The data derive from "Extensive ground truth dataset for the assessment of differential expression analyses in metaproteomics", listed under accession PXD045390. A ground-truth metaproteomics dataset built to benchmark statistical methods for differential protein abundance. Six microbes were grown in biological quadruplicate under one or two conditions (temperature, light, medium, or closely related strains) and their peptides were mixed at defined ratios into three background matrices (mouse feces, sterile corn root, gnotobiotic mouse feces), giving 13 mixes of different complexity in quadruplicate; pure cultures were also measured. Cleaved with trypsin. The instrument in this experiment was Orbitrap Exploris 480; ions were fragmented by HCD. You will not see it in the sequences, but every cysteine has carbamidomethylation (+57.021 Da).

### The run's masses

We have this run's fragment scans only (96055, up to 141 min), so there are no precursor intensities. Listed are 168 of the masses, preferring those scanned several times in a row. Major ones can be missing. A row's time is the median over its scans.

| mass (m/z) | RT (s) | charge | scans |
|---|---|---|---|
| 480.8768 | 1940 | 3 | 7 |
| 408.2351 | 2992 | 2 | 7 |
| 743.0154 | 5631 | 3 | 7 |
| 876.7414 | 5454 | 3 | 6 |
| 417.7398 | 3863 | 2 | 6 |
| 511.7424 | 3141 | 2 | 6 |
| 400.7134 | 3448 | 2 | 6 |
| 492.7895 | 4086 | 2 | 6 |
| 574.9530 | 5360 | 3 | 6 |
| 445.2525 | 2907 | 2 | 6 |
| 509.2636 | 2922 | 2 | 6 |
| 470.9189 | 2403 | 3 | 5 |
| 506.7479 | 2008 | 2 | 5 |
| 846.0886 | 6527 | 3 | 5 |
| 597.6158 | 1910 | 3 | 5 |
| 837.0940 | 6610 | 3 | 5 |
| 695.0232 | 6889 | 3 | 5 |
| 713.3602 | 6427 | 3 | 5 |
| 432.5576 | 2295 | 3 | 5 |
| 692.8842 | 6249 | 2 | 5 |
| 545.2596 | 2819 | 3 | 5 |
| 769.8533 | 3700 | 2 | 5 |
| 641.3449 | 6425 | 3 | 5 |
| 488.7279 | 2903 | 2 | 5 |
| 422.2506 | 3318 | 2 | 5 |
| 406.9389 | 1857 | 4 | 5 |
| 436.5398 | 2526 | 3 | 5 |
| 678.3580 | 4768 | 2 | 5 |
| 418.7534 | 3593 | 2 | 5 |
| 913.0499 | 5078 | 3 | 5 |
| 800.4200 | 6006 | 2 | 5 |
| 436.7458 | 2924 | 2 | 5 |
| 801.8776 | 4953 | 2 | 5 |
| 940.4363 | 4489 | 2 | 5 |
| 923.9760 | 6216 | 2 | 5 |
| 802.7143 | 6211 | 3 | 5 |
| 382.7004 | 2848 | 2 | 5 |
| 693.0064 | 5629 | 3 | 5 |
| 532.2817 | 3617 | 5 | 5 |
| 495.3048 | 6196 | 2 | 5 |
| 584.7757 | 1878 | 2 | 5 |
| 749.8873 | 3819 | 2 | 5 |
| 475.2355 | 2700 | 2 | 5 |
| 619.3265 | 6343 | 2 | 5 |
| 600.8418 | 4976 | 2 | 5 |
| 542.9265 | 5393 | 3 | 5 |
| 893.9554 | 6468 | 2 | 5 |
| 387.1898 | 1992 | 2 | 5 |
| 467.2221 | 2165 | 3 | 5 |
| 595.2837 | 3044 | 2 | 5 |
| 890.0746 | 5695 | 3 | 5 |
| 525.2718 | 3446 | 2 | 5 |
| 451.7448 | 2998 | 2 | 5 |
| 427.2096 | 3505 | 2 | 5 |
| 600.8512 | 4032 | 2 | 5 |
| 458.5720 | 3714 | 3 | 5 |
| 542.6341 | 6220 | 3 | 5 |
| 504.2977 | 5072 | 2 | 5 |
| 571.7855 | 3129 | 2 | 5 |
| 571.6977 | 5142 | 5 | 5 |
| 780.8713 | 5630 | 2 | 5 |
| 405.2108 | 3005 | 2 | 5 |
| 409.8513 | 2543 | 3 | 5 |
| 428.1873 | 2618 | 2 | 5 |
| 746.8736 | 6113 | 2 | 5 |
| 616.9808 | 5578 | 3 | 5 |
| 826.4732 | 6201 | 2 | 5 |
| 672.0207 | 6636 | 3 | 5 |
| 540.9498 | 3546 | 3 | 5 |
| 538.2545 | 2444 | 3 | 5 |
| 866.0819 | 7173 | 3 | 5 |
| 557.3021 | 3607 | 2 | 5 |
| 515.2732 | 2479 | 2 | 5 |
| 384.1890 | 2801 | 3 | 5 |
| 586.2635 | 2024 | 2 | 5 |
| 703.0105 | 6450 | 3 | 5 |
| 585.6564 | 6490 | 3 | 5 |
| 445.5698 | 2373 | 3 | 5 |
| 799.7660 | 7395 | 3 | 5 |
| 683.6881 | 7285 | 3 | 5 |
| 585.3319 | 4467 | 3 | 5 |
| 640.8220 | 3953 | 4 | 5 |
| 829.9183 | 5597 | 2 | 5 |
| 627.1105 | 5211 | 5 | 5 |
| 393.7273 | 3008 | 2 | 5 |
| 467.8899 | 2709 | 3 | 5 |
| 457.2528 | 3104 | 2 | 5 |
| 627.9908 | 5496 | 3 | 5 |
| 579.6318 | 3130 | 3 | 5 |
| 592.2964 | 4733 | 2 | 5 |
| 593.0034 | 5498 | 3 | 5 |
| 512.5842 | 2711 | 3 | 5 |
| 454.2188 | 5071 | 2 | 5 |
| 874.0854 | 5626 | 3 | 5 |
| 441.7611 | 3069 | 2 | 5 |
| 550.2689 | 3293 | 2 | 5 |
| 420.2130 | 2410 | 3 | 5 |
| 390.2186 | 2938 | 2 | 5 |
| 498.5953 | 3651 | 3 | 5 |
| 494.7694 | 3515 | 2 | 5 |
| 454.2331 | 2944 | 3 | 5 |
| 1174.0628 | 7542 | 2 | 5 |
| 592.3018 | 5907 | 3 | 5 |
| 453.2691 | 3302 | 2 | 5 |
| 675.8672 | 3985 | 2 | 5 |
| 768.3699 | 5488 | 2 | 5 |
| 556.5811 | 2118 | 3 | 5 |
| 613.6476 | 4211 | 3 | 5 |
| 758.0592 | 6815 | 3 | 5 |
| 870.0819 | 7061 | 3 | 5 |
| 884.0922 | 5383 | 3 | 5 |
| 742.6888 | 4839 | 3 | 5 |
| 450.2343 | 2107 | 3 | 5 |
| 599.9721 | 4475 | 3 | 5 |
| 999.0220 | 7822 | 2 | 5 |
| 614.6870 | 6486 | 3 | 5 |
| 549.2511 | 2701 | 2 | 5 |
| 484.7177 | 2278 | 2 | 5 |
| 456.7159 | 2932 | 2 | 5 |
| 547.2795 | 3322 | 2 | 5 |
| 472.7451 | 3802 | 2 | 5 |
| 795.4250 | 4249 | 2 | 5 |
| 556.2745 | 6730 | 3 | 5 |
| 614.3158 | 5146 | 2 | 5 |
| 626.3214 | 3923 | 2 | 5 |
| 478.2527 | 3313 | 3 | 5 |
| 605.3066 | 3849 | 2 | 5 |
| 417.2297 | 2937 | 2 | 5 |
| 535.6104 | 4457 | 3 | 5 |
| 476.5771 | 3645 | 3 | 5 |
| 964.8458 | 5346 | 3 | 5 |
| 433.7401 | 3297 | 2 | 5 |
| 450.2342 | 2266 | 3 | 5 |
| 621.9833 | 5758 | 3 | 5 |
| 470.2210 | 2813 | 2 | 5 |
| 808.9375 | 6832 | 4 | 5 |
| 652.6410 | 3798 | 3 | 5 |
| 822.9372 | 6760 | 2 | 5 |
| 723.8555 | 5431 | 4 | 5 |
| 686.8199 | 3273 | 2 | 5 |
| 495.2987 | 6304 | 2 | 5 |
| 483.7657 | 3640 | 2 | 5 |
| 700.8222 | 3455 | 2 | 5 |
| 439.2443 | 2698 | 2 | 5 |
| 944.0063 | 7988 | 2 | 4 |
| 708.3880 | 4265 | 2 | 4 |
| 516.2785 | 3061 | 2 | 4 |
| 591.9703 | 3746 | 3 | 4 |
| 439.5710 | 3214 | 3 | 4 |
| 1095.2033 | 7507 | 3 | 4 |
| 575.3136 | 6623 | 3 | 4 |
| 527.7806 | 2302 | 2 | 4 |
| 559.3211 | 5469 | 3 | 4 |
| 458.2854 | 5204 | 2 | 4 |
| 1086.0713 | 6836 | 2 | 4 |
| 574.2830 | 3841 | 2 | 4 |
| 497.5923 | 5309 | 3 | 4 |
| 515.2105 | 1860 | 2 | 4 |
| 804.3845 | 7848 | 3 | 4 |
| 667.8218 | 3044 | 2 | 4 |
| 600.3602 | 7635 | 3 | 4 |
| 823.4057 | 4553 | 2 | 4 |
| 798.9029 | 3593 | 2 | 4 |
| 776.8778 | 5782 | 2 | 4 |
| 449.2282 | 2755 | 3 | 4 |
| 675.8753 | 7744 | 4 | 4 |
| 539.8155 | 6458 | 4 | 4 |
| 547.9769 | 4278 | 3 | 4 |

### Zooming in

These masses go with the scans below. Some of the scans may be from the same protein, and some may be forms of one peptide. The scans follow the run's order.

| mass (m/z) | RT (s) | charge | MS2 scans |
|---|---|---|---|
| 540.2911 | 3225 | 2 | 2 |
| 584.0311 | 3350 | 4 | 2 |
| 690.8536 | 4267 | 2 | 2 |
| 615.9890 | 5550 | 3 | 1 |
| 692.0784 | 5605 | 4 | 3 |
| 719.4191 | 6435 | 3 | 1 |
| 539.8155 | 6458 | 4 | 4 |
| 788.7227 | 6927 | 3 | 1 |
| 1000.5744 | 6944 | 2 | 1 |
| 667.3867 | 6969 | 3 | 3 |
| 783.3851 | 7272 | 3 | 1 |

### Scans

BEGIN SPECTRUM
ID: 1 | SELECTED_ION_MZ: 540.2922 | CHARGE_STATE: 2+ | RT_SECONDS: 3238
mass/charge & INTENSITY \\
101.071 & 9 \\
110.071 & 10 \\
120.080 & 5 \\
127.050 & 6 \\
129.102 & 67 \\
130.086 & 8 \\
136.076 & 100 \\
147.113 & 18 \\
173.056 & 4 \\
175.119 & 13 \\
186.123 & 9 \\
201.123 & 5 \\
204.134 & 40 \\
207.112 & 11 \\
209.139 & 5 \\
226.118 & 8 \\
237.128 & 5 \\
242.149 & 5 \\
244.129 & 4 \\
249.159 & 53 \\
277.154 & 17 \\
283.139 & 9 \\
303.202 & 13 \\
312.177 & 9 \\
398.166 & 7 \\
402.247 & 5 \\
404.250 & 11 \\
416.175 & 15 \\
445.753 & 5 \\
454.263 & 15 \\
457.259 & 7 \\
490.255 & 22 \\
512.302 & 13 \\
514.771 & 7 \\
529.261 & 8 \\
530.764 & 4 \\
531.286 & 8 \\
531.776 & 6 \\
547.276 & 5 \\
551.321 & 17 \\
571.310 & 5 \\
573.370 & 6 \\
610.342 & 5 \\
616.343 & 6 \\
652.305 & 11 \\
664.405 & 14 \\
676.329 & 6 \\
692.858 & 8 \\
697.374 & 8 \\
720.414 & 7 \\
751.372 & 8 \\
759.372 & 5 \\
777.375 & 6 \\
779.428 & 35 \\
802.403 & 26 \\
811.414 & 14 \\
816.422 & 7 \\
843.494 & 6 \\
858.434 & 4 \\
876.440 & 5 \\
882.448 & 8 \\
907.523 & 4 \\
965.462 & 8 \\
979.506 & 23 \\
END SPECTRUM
Peaks accounted for: 129.102 y1-H2O, 204.134 y2, 779.428 y7, 147.113 y1, 551.321 y5, 416.175 b4, 454.263 y8++, 664.405 y6, 303.202 y3, 404.250 y4, 186.123 y2-H2O, 283.139 b3-H2O, 130.086 y1-NH3, 529.261 b5, 531.286 p-H2O++, 398.166 b4-H2O, 777.375 b7, 531.776 p-NH3++, 676.329 b6, 445.753 y8-NH3++, 120.080 immonium F, 759.372 b7-H2O, 876.440 b8, 173.056 b2, 907.523 y8, 858.434 b8-H2O
Top hit: GDKDIFTVGK
Confidence: 0.99
Likely co-fragmented peptide: YLYSNPANSAHLNR (3+), giving 175.119 y1, 277.154 b2, 402.247 y3, 610.342 y5, 697.374 y6, 811.414 y7, 882.448 y8, 979.506 y9

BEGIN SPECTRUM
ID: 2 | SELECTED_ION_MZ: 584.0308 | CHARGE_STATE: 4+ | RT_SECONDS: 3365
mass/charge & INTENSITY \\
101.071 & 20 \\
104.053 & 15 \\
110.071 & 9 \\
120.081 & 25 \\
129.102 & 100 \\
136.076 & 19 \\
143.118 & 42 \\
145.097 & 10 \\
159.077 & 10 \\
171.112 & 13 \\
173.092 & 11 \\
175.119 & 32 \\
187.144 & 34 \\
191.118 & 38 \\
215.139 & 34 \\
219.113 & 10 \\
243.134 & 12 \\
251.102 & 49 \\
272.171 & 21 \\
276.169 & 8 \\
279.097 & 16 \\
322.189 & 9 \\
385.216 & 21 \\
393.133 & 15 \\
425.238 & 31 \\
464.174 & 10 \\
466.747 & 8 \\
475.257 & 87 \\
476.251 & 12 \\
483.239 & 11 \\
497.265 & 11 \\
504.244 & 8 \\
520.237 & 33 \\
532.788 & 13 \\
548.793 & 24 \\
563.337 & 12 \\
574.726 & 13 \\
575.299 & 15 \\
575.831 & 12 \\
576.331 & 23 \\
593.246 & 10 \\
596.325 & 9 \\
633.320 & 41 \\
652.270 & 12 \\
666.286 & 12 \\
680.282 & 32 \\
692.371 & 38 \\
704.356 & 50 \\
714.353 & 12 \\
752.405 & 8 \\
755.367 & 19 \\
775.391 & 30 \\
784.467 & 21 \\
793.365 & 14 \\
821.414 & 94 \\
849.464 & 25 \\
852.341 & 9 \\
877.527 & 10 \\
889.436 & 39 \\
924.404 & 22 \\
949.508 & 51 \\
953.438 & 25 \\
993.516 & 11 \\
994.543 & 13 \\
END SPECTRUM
Peaks accounted for: 143.118 a2, 175.119 y1, 425.238 y8++, 849.464 y8, 101.071 immonium Q, 171.112 b2, 532.788 y11++, 483.239 y4, 993.516 y10, 497.265 y10++, 110.071 immonium H, 596.325 y5, 752.405 y7
Top hit: GLQGDEHCASITAGSPGVLHGNR
Confidence: 0.90
Likely co-fragmented peptide: DYNAALSEER (2+), giving 279.097 b2, 464.174 b4, 520.237 y4, 633.320 y5, 704.356 y6, 775.391 y7, 889.436 y8

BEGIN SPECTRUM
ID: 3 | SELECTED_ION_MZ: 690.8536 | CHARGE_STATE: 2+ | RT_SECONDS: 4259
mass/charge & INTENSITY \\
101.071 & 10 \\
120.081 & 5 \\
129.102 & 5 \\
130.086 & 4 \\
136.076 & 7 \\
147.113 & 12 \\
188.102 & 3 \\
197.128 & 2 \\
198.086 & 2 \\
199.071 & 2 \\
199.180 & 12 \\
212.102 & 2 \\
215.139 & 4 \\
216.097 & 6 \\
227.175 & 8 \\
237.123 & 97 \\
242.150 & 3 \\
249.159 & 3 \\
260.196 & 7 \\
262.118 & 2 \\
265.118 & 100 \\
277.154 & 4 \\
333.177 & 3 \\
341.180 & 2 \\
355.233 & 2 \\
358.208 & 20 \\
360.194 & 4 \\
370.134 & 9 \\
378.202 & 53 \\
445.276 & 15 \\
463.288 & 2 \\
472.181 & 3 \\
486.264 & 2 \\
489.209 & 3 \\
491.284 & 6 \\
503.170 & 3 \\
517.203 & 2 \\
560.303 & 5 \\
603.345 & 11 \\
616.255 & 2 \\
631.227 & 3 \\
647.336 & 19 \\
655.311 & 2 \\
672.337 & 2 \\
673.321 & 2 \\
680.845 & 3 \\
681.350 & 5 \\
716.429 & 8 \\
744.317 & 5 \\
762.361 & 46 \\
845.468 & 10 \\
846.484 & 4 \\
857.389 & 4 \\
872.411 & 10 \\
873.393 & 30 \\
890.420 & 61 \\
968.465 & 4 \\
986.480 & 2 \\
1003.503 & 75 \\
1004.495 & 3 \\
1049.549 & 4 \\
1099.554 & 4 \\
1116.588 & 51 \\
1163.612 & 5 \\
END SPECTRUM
Peaks accounted for: 265.118 b2, 237.123 a2, 1003.503 y9, 890.420 y8, 378.202 b3, 1116.588 y10, 762.361 y7, 873.393 y8-NH3, 647.336 y6, 445.276 y4, 147.113 y1, 199.180 LL-CO internal, 872.411 y8-H2O, 101.071 immonium Q, 227.175 LL internal, 260.196 y2, 136.076 immonium Y, 491.284 b4, 129.102 y1-H2O, 560.303 y5, 277.154 YL internal, 1099.554 y10-NH3, 130.086 y1-NH3, 360.194 b3-H2O, 249.159 YL-CO internal, 242.150 LQ internal, 986.480 y9-NH3, 463.288 a4, 355.233 LLQ internal
Top hit: TYLLQDSDGQIK
Confidence: 0.99

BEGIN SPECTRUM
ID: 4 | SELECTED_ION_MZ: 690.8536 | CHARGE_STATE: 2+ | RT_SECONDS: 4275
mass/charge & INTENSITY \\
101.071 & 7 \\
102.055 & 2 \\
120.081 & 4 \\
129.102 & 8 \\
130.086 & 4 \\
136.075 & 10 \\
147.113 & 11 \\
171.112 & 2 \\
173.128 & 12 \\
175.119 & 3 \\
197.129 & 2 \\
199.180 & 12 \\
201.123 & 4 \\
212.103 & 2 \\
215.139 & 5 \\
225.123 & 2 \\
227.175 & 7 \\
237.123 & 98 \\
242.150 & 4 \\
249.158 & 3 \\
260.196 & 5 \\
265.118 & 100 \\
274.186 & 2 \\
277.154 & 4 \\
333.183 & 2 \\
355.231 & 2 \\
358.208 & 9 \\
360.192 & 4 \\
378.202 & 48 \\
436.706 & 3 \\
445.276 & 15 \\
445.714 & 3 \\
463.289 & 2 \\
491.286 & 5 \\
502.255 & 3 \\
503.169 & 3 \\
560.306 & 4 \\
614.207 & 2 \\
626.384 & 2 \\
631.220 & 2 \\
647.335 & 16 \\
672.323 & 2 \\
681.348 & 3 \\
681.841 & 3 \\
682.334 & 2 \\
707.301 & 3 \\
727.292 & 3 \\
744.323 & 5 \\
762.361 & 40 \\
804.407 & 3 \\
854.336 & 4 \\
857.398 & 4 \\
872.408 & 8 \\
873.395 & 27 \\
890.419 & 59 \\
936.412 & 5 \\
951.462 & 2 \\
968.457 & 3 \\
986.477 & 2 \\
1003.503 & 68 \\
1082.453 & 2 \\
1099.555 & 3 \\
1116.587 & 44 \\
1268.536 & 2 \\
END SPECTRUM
Same precursor as scan 3 and at about the same time. Recurring here: scan 3's y2, y4, y5, y6, y7, y8, y9 and y10.
Peaks accounted for: 265.118 b2, 237.123 a2, 1003.503 y9, 890.419 y8, 378.202 b3, 1116.587 y10, 762.361 y7, 873.395 y8-NH3, 647.335 y6, 445.276 y4, 199.180 LL-CO internal, 147.113 y1, 136.075 immonium Y, 872.408 y8-H2O, 129.102 y1-H2O, 227.175 LL internal, 101.071 immonium Q, 260.196 y2, 491.286 b4, 242.150 LQ internal, 277.154 YL internal, 130.086 y1-NH3, 560.306 y5, 360.192 b3-H2O, 249.158 YL-CO internal, 445.714 y8++, 1099.555 y10-NH3, 502.255 y9++, 436.706 y8-H2O++, 681.841 p-H2O++, 355.231 LLQ internal, 986.477 y9-NH3, 463.289 a4, 682.334 p-NH3++
Top hit: TYLLQDSDGQIK
Confidence: 0.99

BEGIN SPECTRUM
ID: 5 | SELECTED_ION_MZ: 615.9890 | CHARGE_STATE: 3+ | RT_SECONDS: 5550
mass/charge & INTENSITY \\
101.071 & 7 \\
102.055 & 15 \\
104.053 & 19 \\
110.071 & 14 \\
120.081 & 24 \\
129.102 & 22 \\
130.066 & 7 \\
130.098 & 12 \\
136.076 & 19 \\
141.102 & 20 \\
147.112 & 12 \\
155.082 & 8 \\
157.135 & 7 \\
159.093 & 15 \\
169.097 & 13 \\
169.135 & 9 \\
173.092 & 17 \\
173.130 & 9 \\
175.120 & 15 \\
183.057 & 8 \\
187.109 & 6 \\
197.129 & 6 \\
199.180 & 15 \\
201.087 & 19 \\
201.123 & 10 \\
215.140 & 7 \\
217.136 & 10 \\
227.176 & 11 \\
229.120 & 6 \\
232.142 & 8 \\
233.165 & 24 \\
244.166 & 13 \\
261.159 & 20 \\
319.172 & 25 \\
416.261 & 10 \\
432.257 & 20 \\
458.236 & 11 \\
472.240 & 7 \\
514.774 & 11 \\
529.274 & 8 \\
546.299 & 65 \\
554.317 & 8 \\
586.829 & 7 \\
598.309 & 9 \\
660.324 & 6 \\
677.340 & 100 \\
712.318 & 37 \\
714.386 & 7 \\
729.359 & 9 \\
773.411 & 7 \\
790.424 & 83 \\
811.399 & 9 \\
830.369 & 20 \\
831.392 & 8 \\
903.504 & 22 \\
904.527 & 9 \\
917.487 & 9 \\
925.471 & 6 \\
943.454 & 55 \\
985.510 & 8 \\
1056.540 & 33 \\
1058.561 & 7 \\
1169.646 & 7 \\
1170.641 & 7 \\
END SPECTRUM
Peaks accounted for: 677.340 y6, 790.424 y7, 546.299 y5, 943.454 b9, 1056.540 b10, 319.172 y3, 903.504 y8, 432.257 y4, 830.369 b8, 141.102 a2, 104.053 immonium M, 175.120 y1, 102.055 immonium E, 199.180 II-CO internal, 169.097 b2, 227.176 II internal, 201.123 LS internal, 173.130 LS-CO internal, 232.142 y2, 529.274 y5-NH3, 714.386 y13-H2O++
Top hit: APTMGKDEIILMNLSGR
Confidence: 0.99

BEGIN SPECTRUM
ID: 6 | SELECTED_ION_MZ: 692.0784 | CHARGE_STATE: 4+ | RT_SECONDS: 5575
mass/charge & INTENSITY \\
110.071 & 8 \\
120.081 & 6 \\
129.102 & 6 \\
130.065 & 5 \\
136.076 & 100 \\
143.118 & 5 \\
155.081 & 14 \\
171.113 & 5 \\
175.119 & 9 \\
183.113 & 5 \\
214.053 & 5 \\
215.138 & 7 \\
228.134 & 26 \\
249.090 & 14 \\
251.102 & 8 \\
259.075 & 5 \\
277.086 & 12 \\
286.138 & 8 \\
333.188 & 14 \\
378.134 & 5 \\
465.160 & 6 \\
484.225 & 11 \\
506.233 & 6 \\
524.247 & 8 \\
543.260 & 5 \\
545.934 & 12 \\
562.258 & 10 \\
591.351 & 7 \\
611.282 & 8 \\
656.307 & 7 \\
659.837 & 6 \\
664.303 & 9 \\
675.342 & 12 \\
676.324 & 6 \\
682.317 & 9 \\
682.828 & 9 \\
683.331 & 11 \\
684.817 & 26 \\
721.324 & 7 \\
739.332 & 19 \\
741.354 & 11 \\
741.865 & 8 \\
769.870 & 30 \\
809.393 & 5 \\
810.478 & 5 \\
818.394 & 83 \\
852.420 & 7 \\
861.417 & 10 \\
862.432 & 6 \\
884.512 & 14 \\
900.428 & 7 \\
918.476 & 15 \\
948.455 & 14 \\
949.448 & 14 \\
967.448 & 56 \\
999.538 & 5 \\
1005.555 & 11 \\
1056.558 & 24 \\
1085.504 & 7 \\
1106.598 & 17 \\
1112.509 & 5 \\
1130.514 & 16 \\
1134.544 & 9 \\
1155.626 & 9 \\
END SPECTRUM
Peaks accounted for: 136.076 immonium Y, 818.394 y15++, 967.448 b10, 769.870 y14++, 684.817 y12++, 739.332 b8, 1130.514 b11, 155.081 PG internal, 333.188 y3, 949.448 b10-H2O, 948.455 y8, 675.342 y6, 545.934 y15+++, 741.354 y13++, 484.225 b10++, 562.258 y5, 861.417 y7, 175.119 y1, 664.303 b7-H2O, 682.317 b7, 524.247 b5, 286.138 GLD internal, 110.071 immonium H, 611.282 b6, 656.307 y11++, 852.420 b9, 900.428 b18-H2O++, 1085.504 y9, 721.324 b8-H2O, 676.324 y18+++, 506.233 b5-H2O, 543.260 y9++, 171.113 GL internal, 809.393 y15-H2O++, 1112.509 b11-H2O, 143.118 GL-CO internal
Top hit: EGHSISAGLDYPGIGPEHSWLNDTGR
Confidence: 0.99
Likely co-fragmented peptide: GAVVGDPVLEEIGK (2+), giving 228.134 b3, 884.512 y8, 999.538 y9, 1056.558 y10, 1155.626 y11

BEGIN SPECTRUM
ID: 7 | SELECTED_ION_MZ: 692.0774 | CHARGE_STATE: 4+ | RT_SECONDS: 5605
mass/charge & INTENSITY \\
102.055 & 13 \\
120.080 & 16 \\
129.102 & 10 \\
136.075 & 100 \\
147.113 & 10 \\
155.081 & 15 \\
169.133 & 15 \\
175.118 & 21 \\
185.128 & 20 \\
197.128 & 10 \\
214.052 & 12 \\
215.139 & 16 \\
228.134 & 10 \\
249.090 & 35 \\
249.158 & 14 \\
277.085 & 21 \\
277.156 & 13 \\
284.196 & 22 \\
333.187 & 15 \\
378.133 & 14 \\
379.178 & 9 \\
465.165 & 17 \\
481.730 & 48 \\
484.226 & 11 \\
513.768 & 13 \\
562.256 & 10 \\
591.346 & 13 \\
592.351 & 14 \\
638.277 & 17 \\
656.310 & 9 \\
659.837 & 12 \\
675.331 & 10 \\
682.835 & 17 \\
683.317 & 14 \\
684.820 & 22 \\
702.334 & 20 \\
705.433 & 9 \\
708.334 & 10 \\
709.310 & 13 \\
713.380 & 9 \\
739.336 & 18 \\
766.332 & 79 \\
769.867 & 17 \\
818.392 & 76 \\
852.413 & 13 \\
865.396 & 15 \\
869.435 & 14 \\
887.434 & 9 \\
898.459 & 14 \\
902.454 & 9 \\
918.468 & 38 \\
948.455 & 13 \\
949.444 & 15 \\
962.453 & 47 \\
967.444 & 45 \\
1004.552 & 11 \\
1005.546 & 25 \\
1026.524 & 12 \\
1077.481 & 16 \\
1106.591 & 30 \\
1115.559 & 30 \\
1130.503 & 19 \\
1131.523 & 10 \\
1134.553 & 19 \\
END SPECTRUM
The same precursor as scan 6. Shared peaks include that scan's y3, y5, y6, y8, y11++, y12++, y14++ and y15++.
Peaks accounted for: 136.075 immonium Y, 818.392 y15++, 967.444 b10, 684.820 y12++, 175.118 y1, 1130.503 b11, 739.336 b8, 769.867 y14++, 949.444 b10-H2O, 333.187 y3, 948.455 y8, 852.413 b9, 102.055 a1, 484.226 b10++, 228.134 GIG internal, 562.256 y5, 675.331 y6, 656.310 y11++
Top hit: EGHSISAGLDYPGIGPEHSWLNDTGR
Confidence: 0.90
Likely co-fragmented peptide: IAVISNDSSIDPVGACVGM[Oxidation]R (3+), giving 185.128 b2, 284.196 b3, 638.277 y5, 709.310 y6, 713.380 b7, 766.332 y7, 865.396 y8, 962.453 y9, 1077.481 y10, 1115.559 b11

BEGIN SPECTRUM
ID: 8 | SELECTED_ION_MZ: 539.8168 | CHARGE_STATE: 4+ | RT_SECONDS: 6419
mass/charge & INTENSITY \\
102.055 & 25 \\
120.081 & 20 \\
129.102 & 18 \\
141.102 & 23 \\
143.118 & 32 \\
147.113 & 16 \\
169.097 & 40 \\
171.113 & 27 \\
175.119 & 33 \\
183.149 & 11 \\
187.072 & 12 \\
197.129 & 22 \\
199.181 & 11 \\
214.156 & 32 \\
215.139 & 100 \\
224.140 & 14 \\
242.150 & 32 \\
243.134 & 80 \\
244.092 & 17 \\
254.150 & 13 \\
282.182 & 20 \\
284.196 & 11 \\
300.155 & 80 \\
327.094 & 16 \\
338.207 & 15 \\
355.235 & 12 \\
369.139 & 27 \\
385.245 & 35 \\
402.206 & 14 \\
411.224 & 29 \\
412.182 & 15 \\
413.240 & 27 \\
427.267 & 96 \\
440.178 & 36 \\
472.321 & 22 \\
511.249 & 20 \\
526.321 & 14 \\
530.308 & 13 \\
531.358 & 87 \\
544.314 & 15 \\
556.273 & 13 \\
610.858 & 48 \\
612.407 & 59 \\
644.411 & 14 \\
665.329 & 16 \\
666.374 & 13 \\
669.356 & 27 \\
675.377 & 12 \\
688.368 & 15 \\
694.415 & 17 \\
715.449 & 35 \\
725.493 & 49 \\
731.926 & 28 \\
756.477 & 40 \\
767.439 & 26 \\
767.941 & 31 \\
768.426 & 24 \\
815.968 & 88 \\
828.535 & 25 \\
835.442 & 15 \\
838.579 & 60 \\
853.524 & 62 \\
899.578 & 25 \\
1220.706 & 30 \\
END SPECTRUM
Peaks accounted for: 215.139 a2, 815.968 y15++, 300.155 b3, 243.134 b2, 610.858 y11++, 715.449 y6, 385.245 a4, 175.119 y1, 767.941 y14++ iso1, 1220.706 y11, 411.224 PALE internal, 731.926 y13++, 413.240 b4, 767.439 y14++, 102.055 immonium E, 828.535 y7, 899.578 y8, 282.182 IPA internal, 694.415 b7, 544.314 y15+++, 644.411 y5, 526.321 b5, 666.374 y12-H2O++, 675.377 y12++, 284.196 GII internal
Top hit: LEGIIPALEPSHAIAEVIKR
Confidence: 0.99

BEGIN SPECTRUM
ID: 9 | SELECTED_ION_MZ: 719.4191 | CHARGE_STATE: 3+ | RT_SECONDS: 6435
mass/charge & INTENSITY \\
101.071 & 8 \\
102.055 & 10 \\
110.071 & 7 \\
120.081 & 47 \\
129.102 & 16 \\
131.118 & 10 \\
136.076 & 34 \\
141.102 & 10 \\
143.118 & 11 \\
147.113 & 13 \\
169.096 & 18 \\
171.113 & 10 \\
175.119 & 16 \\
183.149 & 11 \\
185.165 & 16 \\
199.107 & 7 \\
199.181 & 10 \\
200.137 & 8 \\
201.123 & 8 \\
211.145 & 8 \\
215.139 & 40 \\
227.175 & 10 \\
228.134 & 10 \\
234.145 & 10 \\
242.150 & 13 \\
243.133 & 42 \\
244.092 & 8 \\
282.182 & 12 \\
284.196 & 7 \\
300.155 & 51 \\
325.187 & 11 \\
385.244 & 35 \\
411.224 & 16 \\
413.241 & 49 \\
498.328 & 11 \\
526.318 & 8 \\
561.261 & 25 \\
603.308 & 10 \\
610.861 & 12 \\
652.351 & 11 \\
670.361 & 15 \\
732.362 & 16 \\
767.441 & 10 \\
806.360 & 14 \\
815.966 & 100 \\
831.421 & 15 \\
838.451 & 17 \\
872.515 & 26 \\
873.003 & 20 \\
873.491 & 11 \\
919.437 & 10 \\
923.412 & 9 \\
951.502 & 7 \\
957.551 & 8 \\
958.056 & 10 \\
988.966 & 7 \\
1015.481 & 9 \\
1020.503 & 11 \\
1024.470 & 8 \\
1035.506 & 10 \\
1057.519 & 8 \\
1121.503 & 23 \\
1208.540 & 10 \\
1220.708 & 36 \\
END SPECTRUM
Same neutral mass as scan 8, in a different charge state and at about the same time. Recurring here: that scan's b3, b4, b5, y1, y11, y11++, y14++ and y15++.
Peaks accounted for: 815.966 y15++, 300.155 b3, 413.241 b4, 243.133 b2, 215.139 a2, 1220.708 y11, 385.244 a4, 872.515 y16++, 411.224 PALE internal, 175.119 y1, 282.182 IPA internal, 610.861 y11++, 498.328 a5, 102.055 immonium E, 958.056 y18++ iso1, 767.441 y14++, 526.318 b5, 200.137 y3-NH3++, 957.551 y18++, 284.196 GII internal, 110.071 immonium H
Top hit: LEGIIPALEPSHAIAEVIKR
Confidence: 0.90
Likely co-fragmented peptide: PINITMPALSPTM[Oxidation]EEGNLSK (3+), giving 147.113 y1, 211.145 b2, 234.145 y2, 325.187 b3, 670.361 b6, 838.451 b8, 923.412 y8, 1208.540 y11

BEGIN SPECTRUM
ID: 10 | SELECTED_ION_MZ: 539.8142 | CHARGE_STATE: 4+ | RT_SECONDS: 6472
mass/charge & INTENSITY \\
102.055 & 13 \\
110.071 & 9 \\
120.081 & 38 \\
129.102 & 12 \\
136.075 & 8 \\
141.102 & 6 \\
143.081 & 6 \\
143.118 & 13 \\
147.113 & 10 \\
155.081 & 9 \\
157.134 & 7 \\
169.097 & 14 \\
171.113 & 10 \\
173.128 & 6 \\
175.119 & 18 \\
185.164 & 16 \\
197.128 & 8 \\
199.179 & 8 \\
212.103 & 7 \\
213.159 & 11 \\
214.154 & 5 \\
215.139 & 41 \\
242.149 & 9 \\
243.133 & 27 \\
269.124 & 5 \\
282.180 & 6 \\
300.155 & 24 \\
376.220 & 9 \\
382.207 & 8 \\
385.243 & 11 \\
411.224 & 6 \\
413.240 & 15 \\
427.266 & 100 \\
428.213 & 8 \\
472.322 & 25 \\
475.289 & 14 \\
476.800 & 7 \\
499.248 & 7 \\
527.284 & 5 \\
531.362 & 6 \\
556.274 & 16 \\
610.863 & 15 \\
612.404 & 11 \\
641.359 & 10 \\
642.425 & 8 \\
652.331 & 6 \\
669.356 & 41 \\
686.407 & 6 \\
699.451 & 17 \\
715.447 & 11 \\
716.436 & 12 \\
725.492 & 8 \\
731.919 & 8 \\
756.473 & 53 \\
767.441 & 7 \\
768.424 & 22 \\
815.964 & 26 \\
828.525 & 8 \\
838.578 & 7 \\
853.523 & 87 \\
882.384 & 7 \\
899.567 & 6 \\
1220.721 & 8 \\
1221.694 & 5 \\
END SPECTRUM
The same neutral mass as scan 9, at another charge. Recurring here: scan 9's b2, b3, b4, y1, y11, y11++, y14++ and y15++.
Peaks accounted for: 215.139 a2, 243.133 b2, 815.964 y15++, 300.155 b3, 175.119 y1, 413.240 b4, 610.863 y11++, 102.055 immonium E, 715.447 y6, 385.243 a4, 110.071 immonium H, 828.525 y7, 731.919 y13++, 1220.721 y11, 767.441 y14++, 411.224 PALE internal, 899.567 y8, 282.180 IPA internal
Top hit: LEGIIPALEPSHAIAEVIKR
Confidence: 0.99

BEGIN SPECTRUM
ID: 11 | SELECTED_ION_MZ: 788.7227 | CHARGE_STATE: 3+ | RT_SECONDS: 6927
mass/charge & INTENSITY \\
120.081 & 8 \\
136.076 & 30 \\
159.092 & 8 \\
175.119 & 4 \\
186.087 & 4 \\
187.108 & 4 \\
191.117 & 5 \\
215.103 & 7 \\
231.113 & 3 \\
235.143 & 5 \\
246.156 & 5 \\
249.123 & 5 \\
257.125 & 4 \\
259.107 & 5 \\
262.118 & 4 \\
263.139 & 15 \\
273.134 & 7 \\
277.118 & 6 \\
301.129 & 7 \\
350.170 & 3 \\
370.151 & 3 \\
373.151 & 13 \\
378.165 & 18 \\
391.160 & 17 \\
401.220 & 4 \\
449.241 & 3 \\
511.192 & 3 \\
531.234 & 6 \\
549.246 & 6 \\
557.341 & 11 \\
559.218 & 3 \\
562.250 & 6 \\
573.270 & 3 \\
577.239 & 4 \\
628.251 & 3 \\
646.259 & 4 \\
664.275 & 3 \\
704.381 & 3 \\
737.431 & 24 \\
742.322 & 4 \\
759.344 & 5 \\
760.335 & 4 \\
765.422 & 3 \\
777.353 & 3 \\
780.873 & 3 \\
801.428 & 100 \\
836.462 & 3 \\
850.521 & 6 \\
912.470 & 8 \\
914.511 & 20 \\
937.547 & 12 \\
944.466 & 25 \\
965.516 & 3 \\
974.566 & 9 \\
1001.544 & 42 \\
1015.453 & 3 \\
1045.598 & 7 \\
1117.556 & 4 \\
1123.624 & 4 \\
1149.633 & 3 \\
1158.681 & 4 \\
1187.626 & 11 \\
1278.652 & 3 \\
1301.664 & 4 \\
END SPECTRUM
Peaks accounted for: 136.076 immonium Y, 944.466 y16++, 378.165 b3, 912.470 y16-CH4SO++, 120.081 immonium F, 215.103 b2, 175.119 y1, 187.108 a2, 350.170 a3, 765.422 y6, 1149.633 y10, 836.462 y7
Top hit: VDYVPIM[Oxidation]DHEALEAFQTLTR
Confidence: 0.90
Likely co-fragmented peptide: EFNWSLPM[Oxidation]PTIAR (2+), giving 246.156 y2, 277.118 b2, 391.160 b3, 557.341 y5, 577.239 b4, 664.275 b5, 704.381 y6, 777.353 b6, 801.428 y7, 914.511 y8, 1001.544 y9, 1187.626 y10, 1301.664 y11

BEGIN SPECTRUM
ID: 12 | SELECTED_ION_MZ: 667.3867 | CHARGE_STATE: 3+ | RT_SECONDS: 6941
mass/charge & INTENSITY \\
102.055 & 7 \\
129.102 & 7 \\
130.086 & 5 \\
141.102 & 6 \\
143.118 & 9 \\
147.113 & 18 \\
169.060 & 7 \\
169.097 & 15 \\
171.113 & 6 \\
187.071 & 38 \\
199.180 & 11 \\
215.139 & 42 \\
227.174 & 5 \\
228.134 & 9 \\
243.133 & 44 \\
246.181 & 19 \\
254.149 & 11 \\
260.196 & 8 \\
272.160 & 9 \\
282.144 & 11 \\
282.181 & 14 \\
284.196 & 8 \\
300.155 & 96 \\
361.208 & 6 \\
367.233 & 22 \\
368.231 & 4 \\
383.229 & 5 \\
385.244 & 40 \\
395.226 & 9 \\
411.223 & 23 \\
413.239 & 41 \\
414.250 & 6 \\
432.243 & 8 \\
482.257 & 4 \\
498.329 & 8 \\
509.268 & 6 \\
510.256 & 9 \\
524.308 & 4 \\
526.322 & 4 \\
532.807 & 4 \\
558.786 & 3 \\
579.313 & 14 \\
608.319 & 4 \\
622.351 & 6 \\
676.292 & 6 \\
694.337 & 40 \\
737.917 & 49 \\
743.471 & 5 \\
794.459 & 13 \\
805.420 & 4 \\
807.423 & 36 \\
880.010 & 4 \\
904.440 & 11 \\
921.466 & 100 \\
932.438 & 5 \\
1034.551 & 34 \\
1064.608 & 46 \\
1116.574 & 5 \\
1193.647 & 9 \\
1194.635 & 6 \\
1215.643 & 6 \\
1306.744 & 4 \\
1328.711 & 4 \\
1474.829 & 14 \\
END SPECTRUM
Compared with scan 10, this peptide measures about 156.09 Da lighter. The peaks in common include that scan's b2, b3 and b4. Shifted by that mass, divided by the ion's charge: scan 10's y8 to 743.471 (y7 here), y11 to 1064.608 (y10 here), y11++ to 532.807 (y10++ here), y15++ to 737.917 (y14++ here).
Peaks accounted for: 300.155 b3, 737.917 y14++, 1064.608 y10, 243.133 b2, 215.139 a2, 413.239 b4, 385.244 a4, 187.071 EG internal, 411.223 PALE internal, 147.113 y1, 169.097 PA internal, 282.181 IPA internal, 1474.829 y14, 794.459 y15++, 199.180 II-CO internal, 282.144 b3-H2O, 272.160 a3, 1193.647 y11, 143.118 GI-CO internal, 395.226 b4-H2O, 284.196 GII internal, 260.196 y2, 498.329 a5, 129.102 y1-H2O, 169.060 EG-H2O internal, 102.055 immonium E, 171.113 GI internal, 141.102 PA-CO internal, 130.086 y1-NH3, 227.174 II internal, 743.471 y7, 532.807 y10++, 1328.711 b13, 526.322 b5, 1306.744 y12
Top hit: LEGIIPALEPSHAIAEVIK
Confidence: 0.99

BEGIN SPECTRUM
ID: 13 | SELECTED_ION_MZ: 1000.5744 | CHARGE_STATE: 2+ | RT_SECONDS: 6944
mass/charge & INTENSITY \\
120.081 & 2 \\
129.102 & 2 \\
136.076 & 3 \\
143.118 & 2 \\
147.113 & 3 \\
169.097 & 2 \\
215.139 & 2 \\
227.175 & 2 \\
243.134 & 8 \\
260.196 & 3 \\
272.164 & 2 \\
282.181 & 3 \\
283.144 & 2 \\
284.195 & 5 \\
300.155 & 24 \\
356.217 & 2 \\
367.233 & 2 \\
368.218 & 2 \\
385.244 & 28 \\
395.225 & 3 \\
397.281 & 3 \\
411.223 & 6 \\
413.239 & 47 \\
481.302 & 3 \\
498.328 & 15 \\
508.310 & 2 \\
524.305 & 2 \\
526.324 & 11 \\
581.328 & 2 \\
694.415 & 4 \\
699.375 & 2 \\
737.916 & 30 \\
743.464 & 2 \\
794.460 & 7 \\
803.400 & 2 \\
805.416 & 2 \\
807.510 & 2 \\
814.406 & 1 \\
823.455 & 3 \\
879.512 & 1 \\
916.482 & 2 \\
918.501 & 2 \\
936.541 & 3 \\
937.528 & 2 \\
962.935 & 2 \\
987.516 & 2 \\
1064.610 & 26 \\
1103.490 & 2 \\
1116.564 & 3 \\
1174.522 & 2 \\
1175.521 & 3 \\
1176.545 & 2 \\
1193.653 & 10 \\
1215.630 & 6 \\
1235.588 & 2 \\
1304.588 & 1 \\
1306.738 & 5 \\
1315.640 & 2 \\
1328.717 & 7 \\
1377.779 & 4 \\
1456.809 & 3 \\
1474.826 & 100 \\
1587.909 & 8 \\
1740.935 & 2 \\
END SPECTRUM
The same neutral mass as scan 12, in a different charge state and at about the same time. Recurring here: that scan's y2, y7, y10, y11, y12, y14, y14++ and y15++.
Peaks accounted for: 1474.826 y14, 413.239 b4, 737.916 y14++, 385.244 a4, 1064.610 y10, 300.155 b3, 498.328 a5, 526.324 b5, 1193.653 y11, 243.134 b2, 1587.909 y15, 1328.717 b13, 794.460 y15++, 411.223 PALE internal, 1306.738 y12, 284.195 GII internal, 694.415 b7, 1377.779 y13, 147.113 y1, 936.541 b9, 260.196 y2, 282.181 IPA internal, 395.225 b4-H2O, 1456.809 y14-H2O, 227.175 II internal, 169.097 PA internal, 215.139 a2, 743.464 y7, 272.164 a3, 129.102 y1-H2O, 508.310 b5-H2O, 879.512 y17++
Top hit: LEGIIPALEPSHAIAEVIK
Confidence: 0.99

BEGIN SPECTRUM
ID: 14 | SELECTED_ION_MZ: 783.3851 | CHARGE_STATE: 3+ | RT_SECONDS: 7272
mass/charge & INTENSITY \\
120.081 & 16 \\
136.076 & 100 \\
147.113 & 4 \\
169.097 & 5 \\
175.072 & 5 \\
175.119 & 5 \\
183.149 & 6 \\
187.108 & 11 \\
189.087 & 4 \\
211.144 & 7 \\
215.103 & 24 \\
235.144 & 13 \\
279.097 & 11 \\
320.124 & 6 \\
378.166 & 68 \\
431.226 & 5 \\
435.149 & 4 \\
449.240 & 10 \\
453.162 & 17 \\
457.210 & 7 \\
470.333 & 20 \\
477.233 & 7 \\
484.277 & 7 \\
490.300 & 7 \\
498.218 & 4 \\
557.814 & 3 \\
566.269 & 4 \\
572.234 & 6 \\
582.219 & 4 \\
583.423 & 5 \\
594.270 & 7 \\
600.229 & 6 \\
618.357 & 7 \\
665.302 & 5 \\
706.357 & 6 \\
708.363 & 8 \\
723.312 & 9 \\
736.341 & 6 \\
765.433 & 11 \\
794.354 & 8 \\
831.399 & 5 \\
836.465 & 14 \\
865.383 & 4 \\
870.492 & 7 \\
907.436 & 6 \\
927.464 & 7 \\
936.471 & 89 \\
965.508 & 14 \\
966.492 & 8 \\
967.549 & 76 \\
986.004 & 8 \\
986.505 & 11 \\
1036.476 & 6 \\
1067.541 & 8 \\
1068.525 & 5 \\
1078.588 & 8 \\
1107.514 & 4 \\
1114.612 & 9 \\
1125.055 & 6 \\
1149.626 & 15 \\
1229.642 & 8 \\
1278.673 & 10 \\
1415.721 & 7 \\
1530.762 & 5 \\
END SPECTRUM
Compared with scan 11, this peptide measures about 16.01 Da lighter. Recurring here: scan 11's b2, b3, y1, y6, y7 and y10. Moved by the same mass, divided by the ion's charge: scan 11's y16++ to 936.471.
Peaks accounted for: 136.076 immonium Y, 936.471 y16++, 378.166 b3, 215.103 b2, 120.081 immonium F, 1149.626 y10, 965.508 y8, 836.465 y7, 986.505 y17++ iso1, 765.433 y6, 279.097 DY internal, 187.108 a2, 1278.673 y11, 449.240 a4, 723.312 PIMDHE internal, 1078.588 y9, 1067.541 y18++, 986.004 y17++, 708.363 y12++, 457.210 PIMD internal, 618.357 y5, 1415.721 y12, 477.233 b4, 927.464 y16-H2O++, 211.144 PI internal, 490.300 y4, 594.270 PIMDH internal, 1125.055 y19++, 183.149 PI-CO internal, 831.399 y14++, 175.119 y1, 1530.762 y13
Top hit: VDYVPIMDHEALEAFQTLTR
Confidence: 0.90

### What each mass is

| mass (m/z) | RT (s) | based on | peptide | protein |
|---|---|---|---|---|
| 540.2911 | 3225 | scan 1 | GDKDIFTVGK | trpB |
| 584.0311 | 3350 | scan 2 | GLQGDEHCASITAGSPGVLHGNR | trpB |
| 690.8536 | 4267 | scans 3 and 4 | TYLLQDSDGQIK | trpB |
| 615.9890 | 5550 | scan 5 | APTMGKDEIILMNLSGR | trpB |
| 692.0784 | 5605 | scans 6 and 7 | EGHSISAGLDYPGIGPEHSWLNDTGR | trpB |
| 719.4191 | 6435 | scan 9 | LEGIIPALEPSHAIAEVIKR | trpB |
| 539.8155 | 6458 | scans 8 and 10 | LEGIIPALEPSHAIAEVIKR | trpB |
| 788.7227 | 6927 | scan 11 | VDYVPIM[Oxidation]DHEALEAFQTLTR | trpB |
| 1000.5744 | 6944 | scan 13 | LEGIIPALEPSHAIAEVIK | trpB |
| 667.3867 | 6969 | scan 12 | LEGIIPALEPSHAIAEVIK | trpB |
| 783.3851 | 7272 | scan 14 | VDYVPIMDHEALEAFQTLTR | trpB |

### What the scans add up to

- Scans 1, 2, 3, 4, 5, 6, 7, 8, 9, 10, 11, 12, 13 and 14: 8 peptides of Tryptophan synthase beta chain (trpB, Q1MND6, Rhizobium johnstonii). These scans cover residues 273-400 of its 406 residues.